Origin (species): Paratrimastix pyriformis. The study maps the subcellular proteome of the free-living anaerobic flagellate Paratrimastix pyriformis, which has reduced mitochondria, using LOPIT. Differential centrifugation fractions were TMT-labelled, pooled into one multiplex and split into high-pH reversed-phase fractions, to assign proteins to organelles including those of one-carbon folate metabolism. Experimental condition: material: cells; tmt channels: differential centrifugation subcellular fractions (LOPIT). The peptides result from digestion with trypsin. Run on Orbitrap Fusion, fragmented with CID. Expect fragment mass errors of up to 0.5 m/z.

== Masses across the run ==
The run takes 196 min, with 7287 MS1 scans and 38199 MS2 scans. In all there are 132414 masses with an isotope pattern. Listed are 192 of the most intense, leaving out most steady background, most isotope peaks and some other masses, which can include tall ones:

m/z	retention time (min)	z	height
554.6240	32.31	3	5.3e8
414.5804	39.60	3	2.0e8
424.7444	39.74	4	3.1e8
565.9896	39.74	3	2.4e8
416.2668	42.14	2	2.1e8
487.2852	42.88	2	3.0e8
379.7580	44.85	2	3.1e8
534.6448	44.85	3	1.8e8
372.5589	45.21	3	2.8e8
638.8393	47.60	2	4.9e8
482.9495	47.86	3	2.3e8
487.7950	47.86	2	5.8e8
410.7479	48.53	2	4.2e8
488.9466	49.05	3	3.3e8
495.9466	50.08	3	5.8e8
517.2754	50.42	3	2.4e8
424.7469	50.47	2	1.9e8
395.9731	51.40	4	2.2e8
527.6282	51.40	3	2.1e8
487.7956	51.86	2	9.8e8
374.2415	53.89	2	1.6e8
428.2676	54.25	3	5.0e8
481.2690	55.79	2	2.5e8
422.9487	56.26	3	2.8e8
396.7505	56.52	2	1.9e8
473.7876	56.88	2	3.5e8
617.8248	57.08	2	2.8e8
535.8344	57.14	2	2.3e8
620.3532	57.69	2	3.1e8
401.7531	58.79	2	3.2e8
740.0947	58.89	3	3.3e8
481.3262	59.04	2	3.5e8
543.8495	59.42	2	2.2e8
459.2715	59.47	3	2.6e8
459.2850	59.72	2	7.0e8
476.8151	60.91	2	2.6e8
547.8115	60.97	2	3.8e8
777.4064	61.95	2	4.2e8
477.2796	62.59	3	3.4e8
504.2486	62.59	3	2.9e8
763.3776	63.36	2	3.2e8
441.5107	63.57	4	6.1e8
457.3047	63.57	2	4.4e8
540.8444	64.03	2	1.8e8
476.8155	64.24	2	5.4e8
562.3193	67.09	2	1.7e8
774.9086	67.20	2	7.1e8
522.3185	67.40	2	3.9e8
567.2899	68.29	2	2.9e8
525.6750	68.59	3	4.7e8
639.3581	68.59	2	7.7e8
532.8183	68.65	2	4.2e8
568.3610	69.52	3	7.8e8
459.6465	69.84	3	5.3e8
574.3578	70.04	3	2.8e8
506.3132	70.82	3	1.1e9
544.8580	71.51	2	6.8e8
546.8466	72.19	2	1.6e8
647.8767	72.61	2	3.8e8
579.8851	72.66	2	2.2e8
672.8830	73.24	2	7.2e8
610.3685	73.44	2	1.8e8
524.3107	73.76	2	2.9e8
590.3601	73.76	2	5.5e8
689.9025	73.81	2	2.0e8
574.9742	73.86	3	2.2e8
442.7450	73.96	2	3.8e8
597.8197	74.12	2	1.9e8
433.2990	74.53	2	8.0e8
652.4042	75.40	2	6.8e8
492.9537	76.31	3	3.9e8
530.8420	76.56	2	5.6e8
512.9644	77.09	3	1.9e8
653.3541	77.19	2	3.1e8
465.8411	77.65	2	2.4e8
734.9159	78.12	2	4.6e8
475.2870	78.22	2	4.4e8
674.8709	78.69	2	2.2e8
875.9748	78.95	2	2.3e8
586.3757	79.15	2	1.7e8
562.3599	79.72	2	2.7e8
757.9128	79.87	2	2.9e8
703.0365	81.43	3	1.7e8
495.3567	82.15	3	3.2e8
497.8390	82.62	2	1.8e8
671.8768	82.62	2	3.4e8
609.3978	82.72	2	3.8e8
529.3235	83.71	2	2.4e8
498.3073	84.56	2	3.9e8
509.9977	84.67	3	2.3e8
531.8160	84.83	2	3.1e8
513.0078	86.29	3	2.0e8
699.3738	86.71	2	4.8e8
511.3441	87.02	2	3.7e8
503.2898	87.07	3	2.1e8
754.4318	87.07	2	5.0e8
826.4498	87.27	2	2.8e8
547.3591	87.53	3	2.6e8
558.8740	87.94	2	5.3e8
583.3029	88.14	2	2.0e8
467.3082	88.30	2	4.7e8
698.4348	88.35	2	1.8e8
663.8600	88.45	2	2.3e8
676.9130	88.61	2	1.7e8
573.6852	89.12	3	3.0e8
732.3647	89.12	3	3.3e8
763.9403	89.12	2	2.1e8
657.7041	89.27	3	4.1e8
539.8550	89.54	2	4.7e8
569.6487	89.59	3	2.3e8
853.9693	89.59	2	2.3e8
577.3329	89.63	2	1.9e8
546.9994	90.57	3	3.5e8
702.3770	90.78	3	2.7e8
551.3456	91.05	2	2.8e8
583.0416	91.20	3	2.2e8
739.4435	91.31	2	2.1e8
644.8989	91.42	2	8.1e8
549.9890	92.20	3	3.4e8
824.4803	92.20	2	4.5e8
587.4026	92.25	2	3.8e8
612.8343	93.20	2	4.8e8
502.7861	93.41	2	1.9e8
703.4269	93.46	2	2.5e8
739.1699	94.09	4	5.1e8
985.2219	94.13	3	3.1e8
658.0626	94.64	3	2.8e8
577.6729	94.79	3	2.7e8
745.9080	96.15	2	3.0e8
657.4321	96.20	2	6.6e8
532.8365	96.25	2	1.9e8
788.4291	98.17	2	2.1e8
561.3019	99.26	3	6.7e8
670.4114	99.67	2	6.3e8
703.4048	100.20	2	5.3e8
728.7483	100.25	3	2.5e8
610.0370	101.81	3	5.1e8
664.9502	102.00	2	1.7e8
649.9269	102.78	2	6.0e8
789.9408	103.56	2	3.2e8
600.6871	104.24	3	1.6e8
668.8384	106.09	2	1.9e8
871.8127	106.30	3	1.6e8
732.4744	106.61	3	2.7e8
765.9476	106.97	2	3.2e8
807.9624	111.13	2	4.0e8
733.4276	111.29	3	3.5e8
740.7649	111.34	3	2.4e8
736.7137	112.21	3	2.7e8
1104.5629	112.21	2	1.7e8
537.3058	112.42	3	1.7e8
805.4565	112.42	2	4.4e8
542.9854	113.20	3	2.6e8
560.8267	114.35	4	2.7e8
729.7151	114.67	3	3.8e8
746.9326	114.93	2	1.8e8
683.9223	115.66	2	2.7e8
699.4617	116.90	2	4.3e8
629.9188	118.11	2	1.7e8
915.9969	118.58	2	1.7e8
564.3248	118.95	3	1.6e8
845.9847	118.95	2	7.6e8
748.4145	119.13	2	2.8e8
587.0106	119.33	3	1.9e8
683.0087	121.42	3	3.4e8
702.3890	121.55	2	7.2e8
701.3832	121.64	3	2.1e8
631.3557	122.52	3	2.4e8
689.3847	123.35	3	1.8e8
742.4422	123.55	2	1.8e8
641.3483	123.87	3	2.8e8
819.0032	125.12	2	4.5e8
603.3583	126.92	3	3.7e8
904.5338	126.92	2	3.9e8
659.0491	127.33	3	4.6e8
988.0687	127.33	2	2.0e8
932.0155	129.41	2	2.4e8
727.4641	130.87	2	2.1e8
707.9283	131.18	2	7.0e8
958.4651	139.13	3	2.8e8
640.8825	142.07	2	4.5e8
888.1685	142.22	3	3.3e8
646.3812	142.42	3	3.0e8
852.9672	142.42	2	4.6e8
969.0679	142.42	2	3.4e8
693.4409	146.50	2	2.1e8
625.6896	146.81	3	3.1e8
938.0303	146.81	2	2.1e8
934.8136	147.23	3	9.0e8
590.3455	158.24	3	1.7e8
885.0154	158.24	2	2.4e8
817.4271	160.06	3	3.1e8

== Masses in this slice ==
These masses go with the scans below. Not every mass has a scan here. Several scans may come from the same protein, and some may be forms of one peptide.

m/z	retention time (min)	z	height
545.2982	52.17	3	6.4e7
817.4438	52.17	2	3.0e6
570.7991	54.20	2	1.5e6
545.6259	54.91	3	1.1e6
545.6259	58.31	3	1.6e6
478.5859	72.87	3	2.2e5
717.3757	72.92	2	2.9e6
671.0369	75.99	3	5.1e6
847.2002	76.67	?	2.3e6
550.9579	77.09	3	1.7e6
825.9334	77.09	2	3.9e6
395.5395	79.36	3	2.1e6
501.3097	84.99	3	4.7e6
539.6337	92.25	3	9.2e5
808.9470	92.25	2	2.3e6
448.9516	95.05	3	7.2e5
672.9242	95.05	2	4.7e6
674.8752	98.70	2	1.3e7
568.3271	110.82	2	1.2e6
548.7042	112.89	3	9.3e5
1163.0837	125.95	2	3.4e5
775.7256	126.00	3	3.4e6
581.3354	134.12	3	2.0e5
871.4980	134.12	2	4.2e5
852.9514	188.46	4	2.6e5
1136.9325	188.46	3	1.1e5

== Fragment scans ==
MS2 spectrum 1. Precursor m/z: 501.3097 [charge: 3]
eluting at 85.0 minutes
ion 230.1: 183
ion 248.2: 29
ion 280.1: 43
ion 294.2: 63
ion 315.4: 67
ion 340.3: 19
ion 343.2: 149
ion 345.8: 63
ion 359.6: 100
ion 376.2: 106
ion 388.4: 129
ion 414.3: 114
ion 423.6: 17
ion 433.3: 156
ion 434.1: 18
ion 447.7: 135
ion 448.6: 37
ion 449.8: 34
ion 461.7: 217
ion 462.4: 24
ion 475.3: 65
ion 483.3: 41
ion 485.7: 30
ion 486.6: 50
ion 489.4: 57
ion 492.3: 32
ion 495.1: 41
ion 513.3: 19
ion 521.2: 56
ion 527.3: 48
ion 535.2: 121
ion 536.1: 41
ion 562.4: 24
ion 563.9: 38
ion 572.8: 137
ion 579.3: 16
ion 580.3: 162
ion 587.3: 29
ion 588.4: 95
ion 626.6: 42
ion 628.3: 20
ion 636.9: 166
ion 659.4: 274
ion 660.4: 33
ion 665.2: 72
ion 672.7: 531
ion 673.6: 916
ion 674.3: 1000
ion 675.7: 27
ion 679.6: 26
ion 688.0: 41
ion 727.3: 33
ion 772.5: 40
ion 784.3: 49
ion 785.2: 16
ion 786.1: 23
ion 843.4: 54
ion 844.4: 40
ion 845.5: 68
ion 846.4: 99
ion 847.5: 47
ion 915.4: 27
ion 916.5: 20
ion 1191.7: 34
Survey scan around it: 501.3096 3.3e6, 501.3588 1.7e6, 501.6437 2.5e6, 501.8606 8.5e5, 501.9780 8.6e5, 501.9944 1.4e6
Top candidate: [+229.1629]-K[+229.1629]MGFFGK[+229.1629] (prob. 95%)
Protein: Citrate lyase alpha chain (PAPYR_9652, A0ABQ8U7X2)
Identified fragments: b1^2 at 294.2, b2^2 at 359.6, y1 at 376.2, b3^2 at 388.4, y2 at 433.3, y2+i at 434.1, b4^2 at 461.7, b5^2 at 535.2, y3-H2O at 562.4, b6^2 at 563.9, y3 at 580.3, b1 at 587.3, y4 at 727.3, y5 at 784.3, y5+i at 785.2, y6 at 915.4, y6+i at 916.5

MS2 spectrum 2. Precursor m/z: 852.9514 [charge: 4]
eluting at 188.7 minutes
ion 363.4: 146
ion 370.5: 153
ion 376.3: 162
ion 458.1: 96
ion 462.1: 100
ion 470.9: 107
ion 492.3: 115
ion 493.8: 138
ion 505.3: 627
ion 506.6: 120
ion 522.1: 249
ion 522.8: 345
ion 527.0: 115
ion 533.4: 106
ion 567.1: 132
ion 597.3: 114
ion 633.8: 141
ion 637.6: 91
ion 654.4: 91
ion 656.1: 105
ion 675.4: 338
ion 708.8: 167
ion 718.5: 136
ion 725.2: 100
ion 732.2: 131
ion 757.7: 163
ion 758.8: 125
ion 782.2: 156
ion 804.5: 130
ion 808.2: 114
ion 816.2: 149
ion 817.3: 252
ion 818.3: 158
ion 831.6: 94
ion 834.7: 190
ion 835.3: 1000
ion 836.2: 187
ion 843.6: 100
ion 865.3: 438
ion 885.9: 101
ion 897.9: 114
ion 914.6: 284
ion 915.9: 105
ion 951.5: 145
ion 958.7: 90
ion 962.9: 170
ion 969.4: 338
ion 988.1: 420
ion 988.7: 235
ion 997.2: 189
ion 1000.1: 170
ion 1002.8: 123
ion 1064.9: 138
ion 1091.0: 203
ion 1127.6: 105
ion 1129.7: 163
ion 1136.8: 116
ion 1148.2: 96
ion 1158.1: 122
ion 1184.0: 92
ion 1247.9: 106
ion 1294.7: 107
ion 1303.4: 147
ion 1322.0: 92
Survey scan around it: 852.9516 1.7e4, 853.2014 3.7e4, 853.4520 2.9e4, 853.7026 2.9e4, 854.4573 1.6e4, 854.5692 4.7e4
Top candidate: [+229.1629]-VANAAC[+57.0215]VAGIQMVDVVFSTLDDVEGLEK[+229.1629] (prob. 90%)
Protein: Citrate lyase alpha chain (PAPYR_9652, A0ABQ8U7X2)
Identified fragments: y1 at 376.3, y2 at 505.3, y4 at 675.4, y5 at 804.5, b15^2 at 865.3, b16^2 at 914.6, b8-NH3 at 969.4, b17^2 at 988.1, b20-H2O^2 at 1129.7, y21^2 at 1247.9, b23^2 at 1303.4

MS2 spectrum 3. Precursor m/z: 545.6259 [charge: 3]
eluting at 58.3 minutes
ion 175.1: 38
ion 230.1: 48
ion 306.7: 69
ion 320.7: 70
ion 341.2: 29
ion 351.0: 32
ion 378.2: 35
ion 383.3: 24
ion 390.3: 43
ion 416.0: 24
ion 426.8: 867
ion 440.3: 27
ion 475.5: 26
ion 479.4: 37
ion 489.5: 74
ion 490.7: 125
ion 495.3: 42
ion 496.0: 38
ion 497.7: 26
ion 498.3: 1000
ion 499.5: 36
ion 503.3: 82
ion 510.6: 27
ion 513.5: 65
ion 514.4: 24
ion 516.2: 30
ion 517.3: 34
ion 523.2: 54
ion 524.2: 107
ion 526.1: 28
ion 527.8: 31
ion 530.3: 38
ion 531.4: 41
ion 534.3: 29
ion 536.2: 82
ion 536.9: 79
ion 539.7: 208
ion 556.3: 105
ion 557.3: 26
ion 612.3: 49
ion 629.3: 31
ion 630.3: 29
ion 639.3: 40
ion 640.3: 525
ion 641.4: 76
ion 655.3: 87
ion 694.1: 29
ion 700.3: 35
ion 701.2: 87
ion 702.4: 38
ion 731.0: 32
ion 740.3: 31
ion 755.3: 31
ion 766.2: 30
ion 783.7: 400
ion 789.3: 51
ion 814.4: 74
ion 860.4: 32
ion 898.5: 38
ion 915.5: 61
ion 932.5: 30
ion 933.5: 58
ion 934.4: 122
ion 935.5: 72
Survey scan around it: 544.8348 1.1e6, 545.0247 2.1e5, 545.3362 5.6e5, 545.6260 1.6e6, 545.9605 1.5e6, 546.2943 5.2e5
Top candidate: [+229.1629]-C[+57.0215]IHPN[+0.9840]QVGPINR (prob. 95%)
Protein: Citrate lyase alpha chain (PAPYR_9652, A0ABQ8U7X2)
Identified fragments: y1 at 175.1, b5^2 at 426.8, b6^2 at 490.7, y9^2 at 498.3, b2 at 503.3, prec-H2O^3 at 539.7, y5 at 556.3, y5+i at 557.3, a3 at 612.3, b3 at 640.3, b3+i at 641.4, y6 at 655.3, y7 at 783.7, y8 at 898.5

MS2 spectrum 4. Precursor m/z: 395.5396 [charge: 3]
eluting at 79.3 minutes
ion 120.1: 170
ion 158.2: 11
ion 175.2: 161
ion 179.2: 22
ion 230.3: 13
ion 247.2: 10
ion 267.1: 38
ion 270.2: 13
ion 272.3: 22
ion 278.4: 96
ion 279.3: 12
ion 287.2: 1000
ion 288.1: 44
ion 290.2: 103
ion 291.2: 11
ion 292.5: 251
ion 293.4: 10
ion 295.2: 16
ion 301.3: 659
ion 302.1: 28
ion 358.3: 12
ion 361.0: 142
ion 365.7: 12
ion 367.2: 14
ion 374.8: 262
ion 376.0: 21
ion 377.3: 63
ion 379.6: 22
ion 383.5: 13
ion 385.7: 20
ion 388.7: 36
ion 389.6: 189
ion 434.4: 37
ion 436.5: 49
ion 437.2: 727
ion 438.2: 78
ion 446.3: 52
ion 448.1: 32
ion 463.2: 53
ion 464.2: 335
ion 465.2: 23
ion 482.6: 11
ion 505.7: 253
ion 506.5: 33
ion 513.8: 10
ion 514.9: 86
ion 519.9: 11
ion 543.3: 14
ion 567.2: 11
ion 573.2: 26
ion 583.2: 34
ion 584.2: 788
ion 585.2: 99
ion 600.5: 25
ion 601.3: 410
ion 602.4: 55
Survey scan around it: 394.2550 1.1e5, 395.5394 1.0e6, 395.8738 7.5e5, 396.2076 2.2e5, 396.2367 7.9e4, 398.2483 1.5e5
Top candidate: [+229.1629]-FSHFFDR (prob. 99%)
Protein: RBR-type E3 ubiquitin transferase (PAPYR_625, A0ABQ8V0M3)
Identified fragments: F immonium at 120.1, y1 at 175.2, y2 at 290.2, b3^2 at 301.3, y5^2 at 361.0, b4^2 at 374.8, b1 at 377.3, prec-H2O^3 at 389.6, y3 at 437.2, y3+i at 438.2, b2-H2O at 446.3, b2 at 464.2, b2+i at 465.2, b6^2 at 505.7, y4 at 584.2, y4+i at 585.2, b3 at 601.3, b3+i at 602.4

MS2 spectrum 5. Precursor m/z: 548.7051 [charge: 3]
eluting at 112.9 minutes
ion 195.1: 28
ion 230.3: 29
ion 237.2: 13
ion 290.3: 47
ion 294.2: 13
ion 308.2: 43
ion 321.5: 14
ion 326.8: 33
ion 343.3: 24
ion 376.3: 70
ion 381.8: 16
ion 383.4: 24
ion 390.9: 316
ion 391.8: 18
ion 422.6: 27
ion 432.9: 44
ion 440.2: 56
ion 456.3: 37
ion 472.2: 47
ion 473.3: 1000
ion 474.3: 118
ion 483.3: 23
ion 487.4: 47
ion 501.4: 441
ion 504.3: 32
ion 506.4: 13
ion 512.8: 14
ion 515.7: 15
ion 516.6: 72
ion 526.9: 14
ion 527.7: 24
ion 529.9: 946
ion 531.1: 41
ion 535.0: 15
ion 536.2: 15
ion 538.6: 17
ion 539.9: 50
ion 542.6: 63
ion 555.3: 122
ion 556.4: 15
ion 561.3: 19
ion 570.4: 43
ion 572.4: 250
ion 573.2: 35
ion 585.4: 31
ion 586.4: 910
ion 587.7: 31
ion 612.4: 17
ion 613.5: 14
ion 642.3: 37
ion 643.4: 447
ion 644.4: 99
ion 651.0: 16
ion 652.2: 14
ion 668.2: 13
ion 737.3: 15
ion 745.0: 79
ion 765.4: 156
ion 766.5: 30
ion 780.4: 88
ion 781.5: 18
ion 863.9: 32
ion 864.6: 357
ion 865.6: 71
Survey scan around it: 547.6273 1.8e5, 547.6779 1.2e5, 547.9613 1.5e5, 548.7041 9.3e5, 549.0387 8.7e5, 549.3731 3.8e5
Top candidate: [+229.1629]-LLVPIVHGLPK[+229.1629] (prob. 99%)
Protein: Cleavage polyadenylation specificity factor (PAPYR_6886, A0ABQ8UEC4)
Identified fragments: b1 at 343.3, y1 at 376.3, b5^2 at 383.4, y5^2 at 390.9, b6^2 at 432.9, y6^2 at 440.2, y2 at 473.3, y2+i at 474.3, b7^2 at 501.4, b8^2 at 529.9, b3 at 555.3, b3+i at 556.4, y3 at 586.4, y4 at 643.4, y4+i at 644.4, b5 at 765.4, b5+i at 766.5, y5 at 780.4, y5+i at 781.5, b6 at 864.6, b6+i at 865.6

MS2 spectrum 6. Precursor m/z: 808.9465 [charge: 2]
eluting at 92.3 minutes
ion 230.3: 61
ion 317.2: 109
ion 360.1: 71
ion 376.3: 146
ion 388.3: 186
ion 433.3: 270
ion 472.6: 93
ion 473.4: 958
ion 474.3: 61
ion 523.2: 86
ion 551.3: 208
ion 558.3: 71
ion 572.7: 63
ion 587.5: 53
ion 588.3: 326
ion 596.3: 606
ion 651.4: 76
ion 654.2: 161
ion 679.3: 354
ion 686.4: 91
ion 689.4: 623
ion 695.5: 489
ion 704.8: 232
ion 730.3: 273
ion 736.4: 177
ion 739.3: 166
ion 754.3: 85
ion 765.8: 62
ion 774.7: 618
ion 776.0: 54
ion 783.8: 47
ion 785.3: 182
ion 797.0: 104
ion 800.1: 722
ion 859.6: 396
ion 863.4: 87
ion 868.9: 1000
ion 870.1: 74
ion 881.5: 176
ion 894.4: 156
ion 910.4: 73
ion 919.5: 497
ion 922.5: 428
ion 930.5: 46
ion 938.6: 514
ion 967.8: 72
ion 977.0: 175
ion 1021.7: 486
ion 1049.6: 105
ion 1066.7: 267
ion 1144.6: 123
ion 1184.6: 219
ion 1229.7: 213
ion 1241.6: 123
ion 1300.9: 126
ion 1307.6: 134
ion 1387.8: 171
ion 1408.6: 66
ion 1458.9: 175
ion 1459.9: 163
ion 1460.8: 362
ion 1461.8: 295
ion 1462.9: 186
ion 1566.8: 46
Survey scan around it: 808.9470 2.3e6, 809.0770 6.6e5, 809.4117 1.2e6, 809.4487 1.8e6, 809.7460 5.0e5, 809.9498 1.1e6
Top candidate: [+229.1629]-SAYQGWVYGK[+229.1629] (prob. 99%)
Protein: RBR-type E3 ubiquitin transferase (PAPYR_625, A0ABQ8V0M3)
Identified fragments: b1 at 317.2, a2 at 360.1, y1 at 376.3, b2 at 388.3, y2 at 433.3, a3 at 523.2, b3 at 551.3, y3 at 596.3, a4 at 651.4, b4 at 679.3, y4 at 695.5, b5 at 736.4, prec-H2O^2 at 800.1, y5 at 881.5, b6 at 922.5, y6 at 938.6, b7 at 1021.7, y7-NH3 at 1049.6, y7 at 1066.7, b8 at 1184.6, y8 at 1229.7, b9 at 1241.6, y9 at 1300.9

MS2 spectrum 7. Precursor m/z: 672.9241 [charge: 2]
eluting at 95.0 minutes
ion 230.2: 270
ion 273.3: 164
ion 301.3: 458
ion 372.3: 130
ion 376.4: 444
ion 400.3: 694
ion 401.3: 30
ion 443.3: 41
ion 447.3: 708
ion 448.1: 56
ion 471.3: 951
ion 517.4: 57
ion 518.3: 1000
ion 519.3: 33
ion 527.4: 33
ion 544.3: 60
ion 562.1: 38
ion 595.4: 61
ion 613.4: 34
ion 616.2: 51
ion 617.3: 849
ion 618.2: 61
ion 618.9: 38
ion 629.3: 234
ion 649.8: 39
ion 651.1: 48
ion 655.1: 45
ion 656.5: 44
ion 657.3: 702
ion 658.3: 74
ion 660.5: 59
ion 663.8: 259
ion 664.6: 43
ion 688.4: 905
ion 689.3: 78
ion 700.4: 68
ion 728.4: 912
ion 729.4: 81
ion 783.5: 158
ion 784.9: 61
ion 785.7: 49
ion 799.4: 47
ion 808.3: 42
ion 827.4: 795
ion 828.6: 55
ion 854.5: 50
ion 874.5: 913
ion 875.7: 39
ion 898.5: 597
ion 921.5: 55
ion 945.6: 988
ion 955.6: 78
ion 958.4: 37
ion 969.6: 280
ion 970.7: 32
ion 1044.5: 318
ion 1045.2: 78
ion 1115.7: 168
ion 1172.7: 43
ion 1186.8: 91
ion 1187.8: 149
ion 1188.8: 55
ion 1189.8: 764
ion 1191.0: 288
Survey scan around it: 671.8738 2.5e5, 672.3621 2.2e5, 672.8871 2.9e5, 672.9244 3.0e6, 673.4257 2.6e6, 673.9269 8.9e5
Top candidate: [+229.1629]-AVAWAVAAK[+229.1629] (prob. 99%)
Protein: Citrate lyase alpha chain (PAPYR_9652, A0ABQ8U7X2)
Identified fragments: a1 at 273.3, b1 at 301.3, a2 at 372.3, y1 at 376.4, b2 at 400.3, b2+i at 401.3, a3 at 443.3, y2 at 447.3, y2+i at 448.1, b3 at 471.3, y3 at 518.3, y3+i at 519.3, y4 at 617.3, y4+i at 618.2, a4 at 629.3, b4 at 657.3, b4+i at 658.3, prec-H2O^2 at 663.8, y5 at 688.4, y5+i at 689.3, a5 at 700.4, b5 at 728.4, b5+i at 729.4, b6 at 827.4, b6+i at 828.6, y6 at 874.5, y6+i at 875.7, b7 at 898.5, y7 at 945.6, b8 at 969.6, b8+i at 970.7, y8 at 1044.5

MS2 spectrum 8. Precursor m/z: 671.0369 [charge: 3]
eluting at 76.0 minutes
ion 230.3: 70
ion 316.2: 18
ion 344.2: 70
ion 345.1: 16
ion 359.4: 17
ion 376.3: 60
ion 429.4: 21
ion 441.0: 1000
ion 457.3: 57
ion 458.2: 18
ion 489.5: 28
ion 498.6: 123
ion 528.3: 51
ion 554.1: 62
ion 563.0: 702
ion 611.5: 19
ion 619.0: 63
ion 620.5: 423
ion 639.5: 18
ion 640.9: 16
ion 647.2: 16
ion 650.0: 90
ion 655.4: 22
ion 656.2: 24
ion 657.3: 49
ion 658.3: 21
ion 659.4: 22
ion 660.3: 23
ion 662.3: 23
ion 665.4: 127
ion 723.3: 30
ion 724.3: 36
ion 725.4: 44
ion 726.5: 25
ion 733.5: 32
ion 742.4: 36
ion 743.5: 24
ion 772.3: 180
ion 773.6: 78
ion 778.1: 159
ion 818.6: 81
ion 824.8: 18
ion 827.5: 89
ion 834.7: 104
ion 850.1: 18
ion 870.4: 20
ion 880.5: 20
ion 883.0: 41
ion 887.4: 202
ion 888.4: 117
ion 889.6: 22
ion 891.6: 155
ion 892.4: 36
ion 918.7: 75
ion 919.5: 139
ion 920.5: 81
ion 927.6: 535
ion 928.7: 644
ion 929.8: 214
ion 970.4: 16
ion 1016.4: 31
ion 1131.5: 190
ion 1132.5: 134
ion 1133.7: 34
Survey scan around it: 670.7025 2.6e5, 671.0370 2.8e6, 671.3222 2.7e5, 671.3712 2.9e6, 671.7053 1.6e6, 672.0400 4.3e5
Top candidate: [+229.1629]-NLAEDDEDFK[+229.1629]K[+229.1629] (prob. 99%)
Protein: RBR-type E3 ubiquitin transferase (PAPYR_625, A0ABQ8V0M3)
Identified fragments: b1 at 344.2, y1 at 376.3, a2 at 429.4, y3^2 at 441.0, b2 at 457.3, b2+i at 458.2, y4^2 at 498.6, b3 at 528.3, y5^2 at 563.0, y6^2 at 620.5, b4 at 657.3, b4+i at 658.3, prec-H2O^3 at 665.4, y2 at 733.5, y8^2 at 742.4, b5 at 772.3, y9^2 at 778.1, b10^2 at 818.6, y10^2 at 834.7, b6 at 887.4, b6+i at 888.4, b7 at 1016.4, b8 at 1131.5, b8+i at 1132.5

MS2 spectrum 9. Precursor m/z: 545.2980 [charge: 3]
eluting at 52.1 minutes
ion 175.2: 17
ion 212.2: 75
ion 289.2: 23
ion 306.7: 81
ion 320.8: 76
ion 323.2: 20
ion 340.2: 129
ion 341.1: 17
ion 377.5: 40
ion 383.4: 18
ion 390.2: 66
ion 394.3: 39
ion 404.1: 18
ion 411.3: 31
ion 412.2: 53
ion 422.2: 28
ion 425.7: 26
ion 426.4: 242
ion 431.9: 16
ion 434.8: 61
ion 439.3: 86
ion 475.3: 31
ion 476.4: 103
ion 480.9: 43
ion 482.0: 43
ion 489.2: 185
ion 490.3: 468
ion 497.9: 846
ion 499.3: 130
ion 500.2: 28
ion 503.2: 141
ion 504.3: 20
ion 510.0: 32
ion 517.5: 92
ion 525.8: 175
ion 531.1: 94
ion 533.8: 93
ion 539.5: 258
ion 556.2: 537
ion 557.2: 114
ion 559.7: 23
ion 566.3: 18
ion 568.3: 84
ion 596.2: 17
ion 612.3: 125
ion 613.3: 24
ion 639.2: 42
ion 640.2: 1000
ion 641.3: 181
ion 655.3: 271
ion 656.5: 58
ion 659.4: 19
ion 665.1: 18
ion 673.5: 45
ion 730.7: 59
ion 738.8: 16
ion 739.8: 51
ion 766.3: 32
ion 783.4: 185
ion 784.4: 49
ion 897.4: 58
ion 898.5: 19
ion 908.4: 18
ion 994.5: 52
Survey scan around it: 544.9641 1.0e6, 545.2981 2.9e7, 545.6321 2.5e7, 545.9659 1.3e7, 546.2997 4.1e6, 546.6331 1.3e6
Compared with scan 3, the neutral mass is about 0.98 Da lighter. Recurring here: scan 3's b2, b3, b5^2, b6^2, y5, y6, y7 and y9^2.
Top candidate: [+229.1629]-C[+57.0215]IHPNQVGPINR (prob. 99%)
Protein: Citrate lyase alpha chain (PAPYR_9652, A0ABQ8U7X2)
Identified fragments: y2 at 289.2, b3^2 at 320.8, b1 at 390.2, b5^2 at 426.4, a2 at 475.3, y9-NH3^2 or y9-H2O^2 at 489.2, b6^2 at 490.3, y9^2 at 497.9, y4 at 499.3, y4+i at 500.2, b2 at 503.2, b2+i at 504.3, y5 at 556.2, y5+i at 557.2, b8^2 at 568.3, a3 at 612.3, b3 at 640.2, b3+i at 641.3, y6 at 655.3, b10^2 at 673.5, y7-NH3 at 766.3, y7 at 783.4, y7+i at 784.4, y8 at 897.4, y8+i at 898.5, y9 at 994.5

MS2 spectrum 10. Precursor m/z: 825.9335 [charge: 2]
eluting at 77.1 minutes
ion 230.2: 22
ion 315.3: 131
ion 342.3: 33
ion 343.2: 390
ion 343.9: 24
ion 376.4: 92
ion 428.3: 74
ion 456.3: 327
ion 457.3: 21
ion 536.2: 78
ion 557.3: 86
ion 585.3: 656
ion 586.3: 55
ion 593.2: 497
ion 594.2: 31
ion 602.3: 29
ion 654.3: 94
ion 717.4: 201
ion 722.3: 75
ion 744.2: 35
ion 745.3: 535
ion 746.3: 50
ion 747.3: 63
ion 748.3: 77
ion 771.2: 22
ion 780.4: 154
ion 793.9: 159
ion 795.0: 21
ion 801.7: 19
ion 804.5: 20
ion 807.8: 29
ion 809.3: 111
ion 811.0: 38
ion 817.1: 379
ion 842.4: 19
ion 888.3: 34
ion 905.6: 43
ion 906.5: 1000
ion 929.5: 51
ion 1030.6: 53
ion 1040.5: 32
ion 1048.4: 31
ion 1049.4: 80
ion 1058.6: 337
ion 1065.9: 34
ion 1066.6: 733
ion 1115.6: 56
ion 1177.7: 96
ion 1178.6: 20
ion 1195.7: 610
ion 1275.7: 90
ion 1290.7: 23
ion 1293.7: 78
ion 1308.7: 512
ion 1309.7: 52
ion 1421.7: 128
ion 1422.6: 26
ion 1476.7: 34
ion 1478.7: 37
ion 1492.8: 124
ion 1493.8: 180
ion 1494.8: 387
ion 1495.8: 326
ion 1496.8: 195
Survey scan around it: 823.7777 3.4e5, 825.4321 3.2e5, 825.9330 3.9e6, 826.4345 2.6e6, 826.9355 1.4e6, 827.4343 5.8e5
Top candidate: [+229.1629]-LIEC[+57.0215]PSEGC[+57.0215]K[+229.1629] (prob. 99%)
Protein: RBR-type E3 ubiquitin transferase (PAPYR_625, A0ABQ8V0M3)
Identified fragments: a1 at 315.3, b1 at 343.2, y1 at 376.4, a2 at 428.3, b2 at 456.3, b2+i at 457.3, y2 at 536.2, a3 at 557.3, b3 at 585.3, b3+i at 586.3, y3 at 593.2, y3+i at 594.2, a4 at 717.4, y4 at 722.3, b4 at 745.3, b4+i at 746.3, y5 at 809.3, prec-H2O^2 at 817.1, b5 at 842.4, y6-H2O at 888.3, y6 at 906.5, b6 at 929.5, a7 at 1030.6, b7-H2O at 1040.5, y7-H2O at 1048.4, y7-NH3 at 1049.4, b7 at 1058.6, y7 at 1066.6, b8 at 1115.6, y8-H2O at 1177.7, y8 at 1195.7, b9 at 1275.7, y9-H2O at 1290.7, y9 at 1308.7, y9+i at 1309.7

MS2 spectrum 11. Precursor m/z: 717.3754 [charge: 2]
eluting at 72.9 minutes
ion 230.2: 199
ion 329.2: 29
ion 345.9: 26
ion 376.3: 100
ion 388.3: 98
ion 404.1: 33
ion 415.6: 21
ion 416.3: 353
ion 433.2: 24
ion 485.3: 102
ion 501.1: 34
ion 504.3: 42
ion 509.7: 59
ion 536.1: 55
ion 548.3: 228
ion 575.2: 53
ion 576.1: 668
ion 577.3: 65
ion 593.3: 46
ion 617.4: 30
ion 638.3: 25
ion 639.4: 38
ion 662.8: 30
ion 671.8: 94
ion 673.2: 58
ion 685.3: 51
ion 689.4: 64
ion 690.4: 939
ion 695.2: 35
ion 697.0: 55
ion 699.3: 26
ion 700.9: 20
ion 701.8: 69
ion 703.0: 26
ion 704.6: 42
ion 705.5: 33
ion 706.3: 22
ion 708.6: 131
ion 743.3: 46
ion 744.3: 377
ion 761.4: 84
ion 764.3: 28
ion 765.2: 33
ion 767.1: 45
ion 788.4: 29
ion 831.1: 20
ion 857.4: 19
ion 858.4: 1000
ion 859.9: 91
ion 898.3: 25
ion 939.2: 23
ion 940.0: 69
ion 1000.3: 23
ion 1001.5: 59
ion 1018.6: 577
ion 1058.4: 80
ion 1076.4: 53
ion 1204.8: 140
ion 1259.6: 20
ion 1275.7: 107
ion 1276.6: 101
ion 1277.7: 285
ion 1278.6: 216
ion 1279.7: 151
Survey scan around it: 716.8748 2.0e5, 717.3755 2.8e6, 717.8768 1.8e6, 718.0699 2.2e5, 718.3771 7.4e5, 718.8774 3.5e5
Top candidate: [+229.1629]-WC[+57.0215]PAPGC[+57.0215]K[+229.1629] (prob. 99%)
Protein: RBR-type E3 ubiquitin transferase (PAPYR_625, A0ABQ8V0M3)
Identified fragments: y4^2 at 345.9, y1 at 376.3, a1 at 388.3, b1 at 416.3, y7^2 at 509.7, y2 at 536.1, a2 at 548.3, b2 at 576.1, b2+i at 577.3, y3 at 593.3, y4 at 690.4, prec-H2O^2 at 708.6, y5-H2O at 743.3, b4 at 744.3, y5 at 761.4, y6 at 858.4, b6 at 898.3, y7-NH3 at 1001.5, y7 at 1018.6, b7 at 1058.4

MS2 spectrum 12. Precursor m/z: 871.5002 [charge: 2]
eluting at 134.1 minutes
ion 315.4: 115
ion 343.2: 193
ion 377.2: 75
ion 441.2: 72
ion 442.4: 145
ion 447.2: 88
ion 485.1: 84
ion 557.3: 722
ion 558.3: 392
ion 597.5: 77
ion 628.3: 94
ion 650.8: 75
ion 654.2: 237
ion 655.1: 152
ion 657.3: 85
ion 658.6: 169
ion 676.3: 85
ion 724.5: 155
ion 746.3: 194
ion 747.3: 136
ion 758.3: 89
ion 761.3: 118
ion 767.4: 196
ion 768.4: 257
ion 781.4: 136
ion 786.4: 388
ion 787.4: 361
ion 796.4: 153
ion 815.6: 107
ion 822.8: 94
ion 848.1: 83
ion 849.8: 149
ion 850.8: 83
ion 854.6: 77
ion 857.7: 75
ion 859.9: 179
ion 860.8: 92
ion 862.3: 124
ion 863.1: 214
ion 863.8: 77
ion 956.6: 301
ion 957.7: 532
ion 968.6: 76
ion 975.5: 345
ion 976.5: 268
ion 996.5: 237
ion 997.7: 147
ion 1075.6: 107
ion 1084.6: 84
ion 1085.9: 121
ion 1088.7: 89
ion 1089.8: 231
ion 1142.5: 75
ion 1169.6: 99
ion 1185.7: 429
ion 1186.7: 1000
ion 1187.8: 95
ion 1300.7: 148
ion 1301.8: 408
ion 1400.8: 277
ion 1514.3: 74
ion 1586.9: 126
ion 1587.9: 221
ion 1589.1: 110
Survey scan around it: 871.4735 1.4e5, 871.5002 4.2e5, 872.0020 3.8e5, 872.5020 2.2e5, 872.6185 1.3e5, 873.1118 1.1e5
Top candidate: [+229.1629]-LVDTQPLPVMIMR (prob. 99%)
Protein: Cleavage polyadenylation specificity factor (PAPYR_6886, A0ABQ8UEC4)
Identified fragments: a1 at 315.4, b1 at 343.2, b2 at 442.4, b3 at 557.3, y11^2 at 650.8, b4 at 658.6, y6 at 746.3, a5 at 758.3, b5-H2O at 768.4, b5 at 786.4, prec-H2O^2 at 862.3, y8 at 956.6, a7 at 968.6, b7 at 996.5, b7+i at 997.7, b8-H2O at 1075.6, y9 at 1084.6, y10 at 1185.7, y11 at 1300.7

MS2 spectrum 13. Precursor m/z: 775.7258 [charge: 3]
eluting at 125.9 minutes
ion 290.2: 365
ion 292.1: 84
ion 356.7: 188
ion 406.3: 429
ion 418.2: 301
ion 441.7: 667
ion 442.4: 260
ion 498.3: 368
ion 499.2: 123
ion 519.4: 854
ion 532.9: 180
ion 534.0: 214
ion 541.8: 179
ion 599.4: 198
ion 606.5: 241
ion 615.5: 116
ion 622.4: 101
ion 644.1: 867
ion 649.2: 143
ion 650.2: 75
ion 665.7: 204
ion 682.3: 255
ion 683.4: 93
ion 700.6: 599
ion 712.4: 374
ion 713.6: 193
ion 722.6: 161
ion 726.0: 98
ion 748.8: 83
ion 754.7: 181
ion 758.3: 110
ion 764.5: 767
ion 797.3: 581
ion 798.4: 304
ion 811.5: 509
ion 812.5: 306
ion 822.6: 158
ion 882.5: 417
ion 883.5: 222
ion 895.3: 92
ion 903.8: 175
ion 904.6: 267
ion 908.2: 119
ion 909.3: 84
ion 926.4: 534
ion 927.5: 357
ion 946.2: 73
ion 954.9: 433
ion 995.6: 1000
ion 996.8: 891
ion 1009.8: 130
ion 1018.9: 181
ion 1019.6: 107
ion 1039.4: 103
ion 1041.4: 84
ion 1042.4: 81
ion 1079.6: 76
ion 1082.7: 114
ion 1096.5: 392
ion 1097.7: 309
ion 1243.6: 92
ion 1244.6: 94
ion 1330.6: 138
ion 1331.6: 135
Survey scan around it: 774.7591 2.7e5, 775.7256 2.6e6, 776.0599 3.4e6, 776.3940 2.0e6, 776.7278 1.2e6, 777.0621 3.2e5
Top candidate: [+229.1629]-ASPNIVAISM[+15.9949]GLEDYTQDR (prob. 99%)
Protein: Citrate lyase alpha chain (PAPYR_9652, A0ABQ8U7X2)
Identified fragments: y2 at 290.2, b5^2 at 356.7, y3 at 418.2, y4 at 519.4, b9-H2O^2 at 532.9, b9^2 at 541.8, b4 at 599.4, b10-H2O^2 at 606.5, b10^2 at 615.5, y10^2 at 622.4, b11^2 at 644.1, y11^2 at 665.7, y5 at 682.3, y5+i at 683.4, b12^2 at 700.6, b5 at 712.4, y12^2 at 722.6, y13-H2O^2 at 748.8, y13^2 at 758.3, y6 at 797.3, y6+i at 798.4, b6 at 811.5, b6+i at 812.5, b14^2 at 822.6, b7 at 882.5, b7+i at 883.5, b15^2 at 903.8, y7 at 926.4, y7+i at 927.5, b16-NH3^2 at 946.2, b16^2 at 954.9, b8 at 995.6, y8 at 1039.4, y9-NH3 at 1079.6, b9 at 1082.7, y9 at 1096.5, y9+i at 1097.7, y10 at 1243.6, y11 at 1330.6, y11+i at 1331.6

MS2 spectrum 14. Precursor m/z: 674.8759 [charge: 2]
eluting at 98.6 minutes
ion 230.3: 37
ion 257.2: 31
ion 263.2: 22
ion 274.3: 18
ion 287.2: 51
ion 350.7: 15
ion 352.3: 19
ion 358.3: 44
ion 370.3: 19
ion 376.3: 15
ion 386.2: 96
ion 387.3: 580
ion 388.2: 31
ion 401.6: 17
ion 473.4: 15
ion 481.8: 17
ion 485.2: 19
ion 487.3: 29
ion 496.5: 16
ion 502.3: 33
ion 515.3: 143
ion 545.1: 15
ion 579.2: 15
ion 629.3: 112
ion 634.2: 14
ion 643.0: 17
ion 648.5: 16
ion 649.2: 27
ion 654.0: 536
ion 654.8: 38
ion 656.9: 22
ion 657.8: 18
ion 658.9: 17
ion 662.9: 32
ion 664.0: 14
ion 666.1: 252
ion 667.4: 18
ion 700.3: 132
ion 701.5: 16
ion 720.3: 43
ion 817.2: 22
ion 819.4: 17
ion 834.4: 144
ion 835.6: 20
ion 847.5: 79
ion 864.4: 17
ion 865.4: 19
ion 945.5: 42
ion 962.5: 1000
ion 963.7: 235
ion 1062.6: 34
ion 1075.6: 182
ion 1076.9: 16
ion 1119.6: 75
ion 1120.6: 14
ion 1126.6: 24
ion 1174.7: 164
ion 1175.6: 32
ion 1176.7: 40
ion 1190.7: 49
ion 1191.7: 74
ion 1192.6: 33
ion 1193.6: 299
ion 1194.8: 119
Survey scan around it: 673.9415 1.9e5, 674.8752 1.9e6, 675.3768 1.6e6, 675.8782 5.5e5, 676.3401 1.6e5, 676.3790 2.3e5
Top candidate: [+229.1629]-GVENAFDIVR (prob. 99%)
Protein: Citrate lyase alpha chain (PAPYR_9652, A0ABQ8U7X2)
Identified fragments: y2-NH3 at 257.2, b1 at 287.2, a2 at 358.3, b2 at 386.2, y3 at 387.3, y3+i at 388.2, a3 at 487.3, y4 at 502.3, b3 at 515.3, b4 at 629.3, y5 at 649.2, prec-H2O^2 at 666.1, b5 at 700.3, b5+i at 701.5, y6 at 720.3, y7 at 834.4, y7+i at 835.6, b6 at 847.5, b7 at 962.5, y9 at 1062.6, b8 at 1075.6, b9 at 1174.7, b9+i at 1175.6

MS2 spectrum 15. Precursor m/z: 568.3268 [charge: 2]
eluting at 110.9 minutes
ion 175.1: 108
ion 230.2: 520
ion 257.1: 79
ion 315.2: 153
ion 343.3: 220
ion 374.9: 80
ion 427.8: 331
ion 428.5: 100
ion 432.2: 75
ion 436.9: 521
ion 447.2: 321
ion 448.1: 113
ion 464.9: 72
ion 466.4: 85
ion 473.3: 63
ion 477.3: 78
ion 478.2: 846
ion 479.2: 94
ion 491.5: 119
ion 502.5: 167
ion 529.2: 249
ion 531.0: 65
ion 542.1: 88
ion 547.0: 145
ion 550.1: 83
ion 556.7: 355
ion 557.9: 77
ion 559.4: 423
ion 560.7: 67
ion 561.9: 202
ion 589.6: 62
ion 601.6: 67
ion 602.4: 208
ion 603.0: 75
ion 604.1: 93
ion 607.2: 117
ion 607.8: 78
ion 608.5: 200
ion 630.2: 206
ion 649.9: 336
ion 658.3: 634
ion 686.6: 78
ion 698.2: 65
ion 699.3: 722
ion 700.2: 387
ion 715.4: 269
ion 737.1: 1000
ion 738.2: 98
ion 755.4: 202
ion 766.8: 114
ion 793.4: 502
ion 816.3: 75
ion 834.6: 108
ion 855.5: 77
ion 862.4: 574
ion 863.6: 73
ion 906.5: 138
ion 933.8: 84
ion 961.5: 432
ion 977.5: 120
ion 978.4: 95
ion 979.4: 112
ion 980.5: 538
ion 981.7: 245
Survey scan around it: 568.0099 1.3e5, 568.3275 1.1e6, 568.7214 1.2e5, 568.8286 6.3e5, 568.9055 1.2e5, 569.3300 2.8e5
Top candidate: [+229.1629]-LWEGFVR (prob. 99%)
Protein: Cleavage polyadenylation specificity factor (PAPYR_6886, A0ABQ8UEC4)
Identified fragments: y1 at 175.1, y2-NH3 at 257.1, a1 at 315.2, b1 at 343.3, y4 at 478.2, y4+i at 479.2, b2 at 529.2, prec-H2O^2 at 559.4, y5 at 607.2, b3 at 658.3, b4 at 715.4, y6 at 793.4, b5 at 862.4, b5+i at 863.6, b6 at 961.5

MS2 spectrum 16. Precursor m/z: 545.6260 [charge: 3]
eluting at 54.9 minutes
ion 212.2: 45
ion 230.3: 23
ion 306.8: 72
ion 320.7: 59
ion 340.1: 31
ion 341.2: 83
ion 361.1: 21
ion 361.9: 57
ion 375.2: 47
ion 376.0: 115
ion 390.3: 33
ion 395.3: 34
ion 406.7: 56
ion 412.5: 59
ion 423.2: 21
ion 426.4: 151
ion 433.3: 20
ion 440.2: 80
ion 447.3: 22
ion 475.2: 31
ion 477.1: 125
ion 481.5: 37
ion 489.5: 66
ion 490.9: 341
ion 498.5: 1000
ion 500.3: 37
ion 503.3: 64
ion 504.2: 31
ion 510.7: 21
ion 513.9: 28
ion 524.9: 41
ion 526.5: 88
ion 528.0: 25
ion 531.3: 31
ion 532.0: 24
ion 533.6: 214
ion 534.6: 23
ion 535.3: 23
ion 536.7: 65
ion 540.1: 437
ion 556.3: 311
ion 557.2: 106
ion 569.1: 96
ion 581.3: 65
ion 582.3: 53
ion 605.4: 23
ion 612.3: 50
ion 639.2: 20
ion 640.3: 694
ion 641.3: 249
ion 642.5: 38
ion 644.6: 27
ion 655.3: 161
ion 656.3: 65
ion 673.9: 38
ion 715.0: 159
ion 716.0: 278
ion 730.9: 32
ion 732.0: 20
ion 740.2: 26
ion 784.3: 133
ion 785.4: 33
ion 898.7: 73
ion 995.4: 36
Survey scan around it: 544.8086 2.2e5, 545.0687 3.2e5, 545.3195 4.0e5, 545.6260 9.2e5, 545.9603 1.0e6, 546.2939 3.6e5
Same precursor as scan 3, but 3 min earlier. A modification may sit on another residue here, which would move the fragments between the two sites. Shared peaks include that scan's b2, b3, b5^2, b6^2, y5, y6 and y9^2.
Top candidate: [+229.1629]-C[+57.0215]IHPNQ[+0.9840]VGPINR (prob. 80%); or [+229.1629]-C[+57.0215]IHPN[+0.9840]QVGPINR (prob. 15%)
The doubt is over which residue is modified.
Protein: Citrate lyase alpha chain (PAPYR_9652, A0ABQ8U7X2)
Identified fragments for the leading candidate: b3^2 at 320.7, b5^2 at 426.4, a2 at 475.2, b6^2 at 490.9, y9^2 at 498.5, b2 at 503.3, y5 at 556.3, y5+i at 557.2, b8^2 at 569.1, a3 at 612.3, b3 at 640.3, b3+i at 641.3, y6 at 655.3, y6+i at 656.3, b10^2 at 673.9, b11^2 at 730.9, y7 at 784.3, y7+i at 785.4, y9 at 995.4

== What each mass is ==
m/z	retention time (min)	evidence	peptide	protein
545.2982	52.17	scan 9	[+229.1629]-C[+57.0215]IHPNQVGPINR	Citrate lyase alpha chain (A0ABQ8U7X2)
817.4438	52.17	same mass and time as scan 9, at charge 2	[+229.1629]-C[+57.0215]IHPNQVGPINR	Citrate lyase alpha chain (A0ABQ8U7X2)
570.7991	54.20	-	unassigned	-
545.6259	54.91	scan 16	[+229.1629]-C[+57.0215]IHPNQ[+0.9840]VGPINR (site uncertain)	Citrate lyase alpha chain (A0ABQ8U7X2)
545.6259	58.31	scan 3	[+229.1629]-C[+57.0215]IHPN[+0.9840]QVGPINR	Citrate lyase alpha chain (A0ABQ8U7X2)
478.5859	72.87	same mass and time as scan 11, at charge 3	[+229.1629]-WC[+57.0215]PAPGC[+57.0215]K[+229.1629]	RBR-type E3 ubiquitin transferase (A0ABQ8V0M3)
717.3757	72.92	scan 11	[+229.1629]-WC[+57.0215]PAPGC[+57.0215]K[+229.1629]	RBR-type E3 ubiquitin transferase (A0ABQ8V0M3)
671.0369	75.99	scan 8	[+229.1629]-NLAEDDEDFK[+229.1629]K[+229.1629]	RBR-type E3 ubiquitin transferase (A0ABQ8V0M3)
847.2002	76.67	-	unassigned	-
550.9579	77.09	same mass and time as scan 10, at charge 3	[+229.1629]-LIEC[+57.0215]PSEGC[+57.0215]K[+229.1629]	RBR-type E3 ubiquitin transferase (A0ABQ8V0M3)
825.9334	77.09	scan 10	[+229.1629]-LIEC[+57.0215]PSEGC[+57.0215]K[+229.1629]	RBR-type E3 ubiquitin transferase (A0ABQ8V0M3)
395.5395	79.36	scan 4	[+229.1629]-FSHFFDR	RBR-type E3 ubiquitin transferase (A0ABQ8V0M3)
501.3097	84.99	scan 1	[+229.1629]-K[+229.1629]MGFFGK[+229.1629]	Citrate lyase alpha chain (A0ABQ8U7X2)
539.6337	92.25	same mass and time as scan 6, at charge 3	[+229.1629]-SAYQGWVYGK[+229.1629]	RBR-type E3 ubiquitin transferase (A0ABQ8V0M3)
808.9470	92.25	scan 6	[+229.1629]-SAYQGWVYGK[+229.1629]	RBR-type E3 ubiquitin transferase (A0ABQ8V0M3)
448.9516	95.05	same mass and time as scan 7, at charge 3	[+229.1629]-AVAWAVAAK[+229.1629]	Citrate lyase alpha chain (A0ABQ8U7X2)
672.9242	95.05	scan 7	[+229.1629]-AVAWAVAAK[+229.1629]	Citrate lyase alpha chain (A0ABQ8U7X2)
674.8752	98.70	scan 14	[+229.1629]-GVENAFDIVR	Citrate lyase alpha chain (A0ABQ8U7X2)
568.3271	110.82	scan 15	[+229.1629]-LWEGFVR	Cleavage polyadenylation specificity factor (A0ABQ8UEC4)
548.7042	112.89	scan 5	[+229.1629]-LLVPIVHGLPK[+229.1629]	Cleavage polyadenylation specificity factor (A0ABQ8UEC4)
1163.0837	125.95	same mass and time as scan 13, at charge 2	[+229.1629]-ASPNIVAISM[+15.9949]GLEDYTQDR	Citrate lyase alpha chain (A0ABQ8U7X2)
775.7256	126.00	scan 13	[+229.1629]-ASPNIVAISM[+15.9949]GLEDYTQDR	Citrate lyase alpha chain (A0ABQ8U7X2)
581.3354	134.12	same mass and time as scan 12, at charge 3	[+229.1629]-LVDTQPLPVMIMR	Cleavage polyadenylation specificity factor (A0ABQ8UEC4)
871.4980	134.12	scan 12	[+229.1629]-LVDTQPLPVMIMR	Cleavage polyadenylation specificity factor (A0ABQ8UEC4)
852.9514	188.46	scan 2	[+229.1629]-VANAAC[+57.0215]VAGIQMVDVVFSTLDDVEGLEK[+229.1629]	Citrate lyase alpha chain (A0ABQ8U7X2)
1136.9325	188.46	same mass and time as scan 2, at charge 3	[+229.1629]-VANAAC[+57.0215]VAGIQMVDVVFSTLDDVEGLEK[+229.1629]	Citrate lyase alpha chain (A0ABQ8U7X2)

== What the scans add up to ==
- Scans 1, 2, 3, 7, 9, 13, 14 and 16: 6 peptides of Citrate lyase alpha chain (PAPYR_9652, A0ABQ8U7X2). These scans cover residues 656-664, 828-856, 874-901, 908-914 and 916-927 of its 1005 residues.
- Scans 4, 6, 8, 10 and 11: 5 peptides of RBR-type E3 ubiquitin transferase (PAPYR_625, A0ABQ8V0M3). These scans cover residues 222-231, 271-278, 398-404 and 547-567 of its 589 residues.
- Scans 5, 12 and 15: 3 peptides of Cleavage polyadenylation specificity factor (PAPYR_6886, A0ABQ8UEC4). These scans cover residues 594-604, 707-719 and 754-760 of its 840 residues.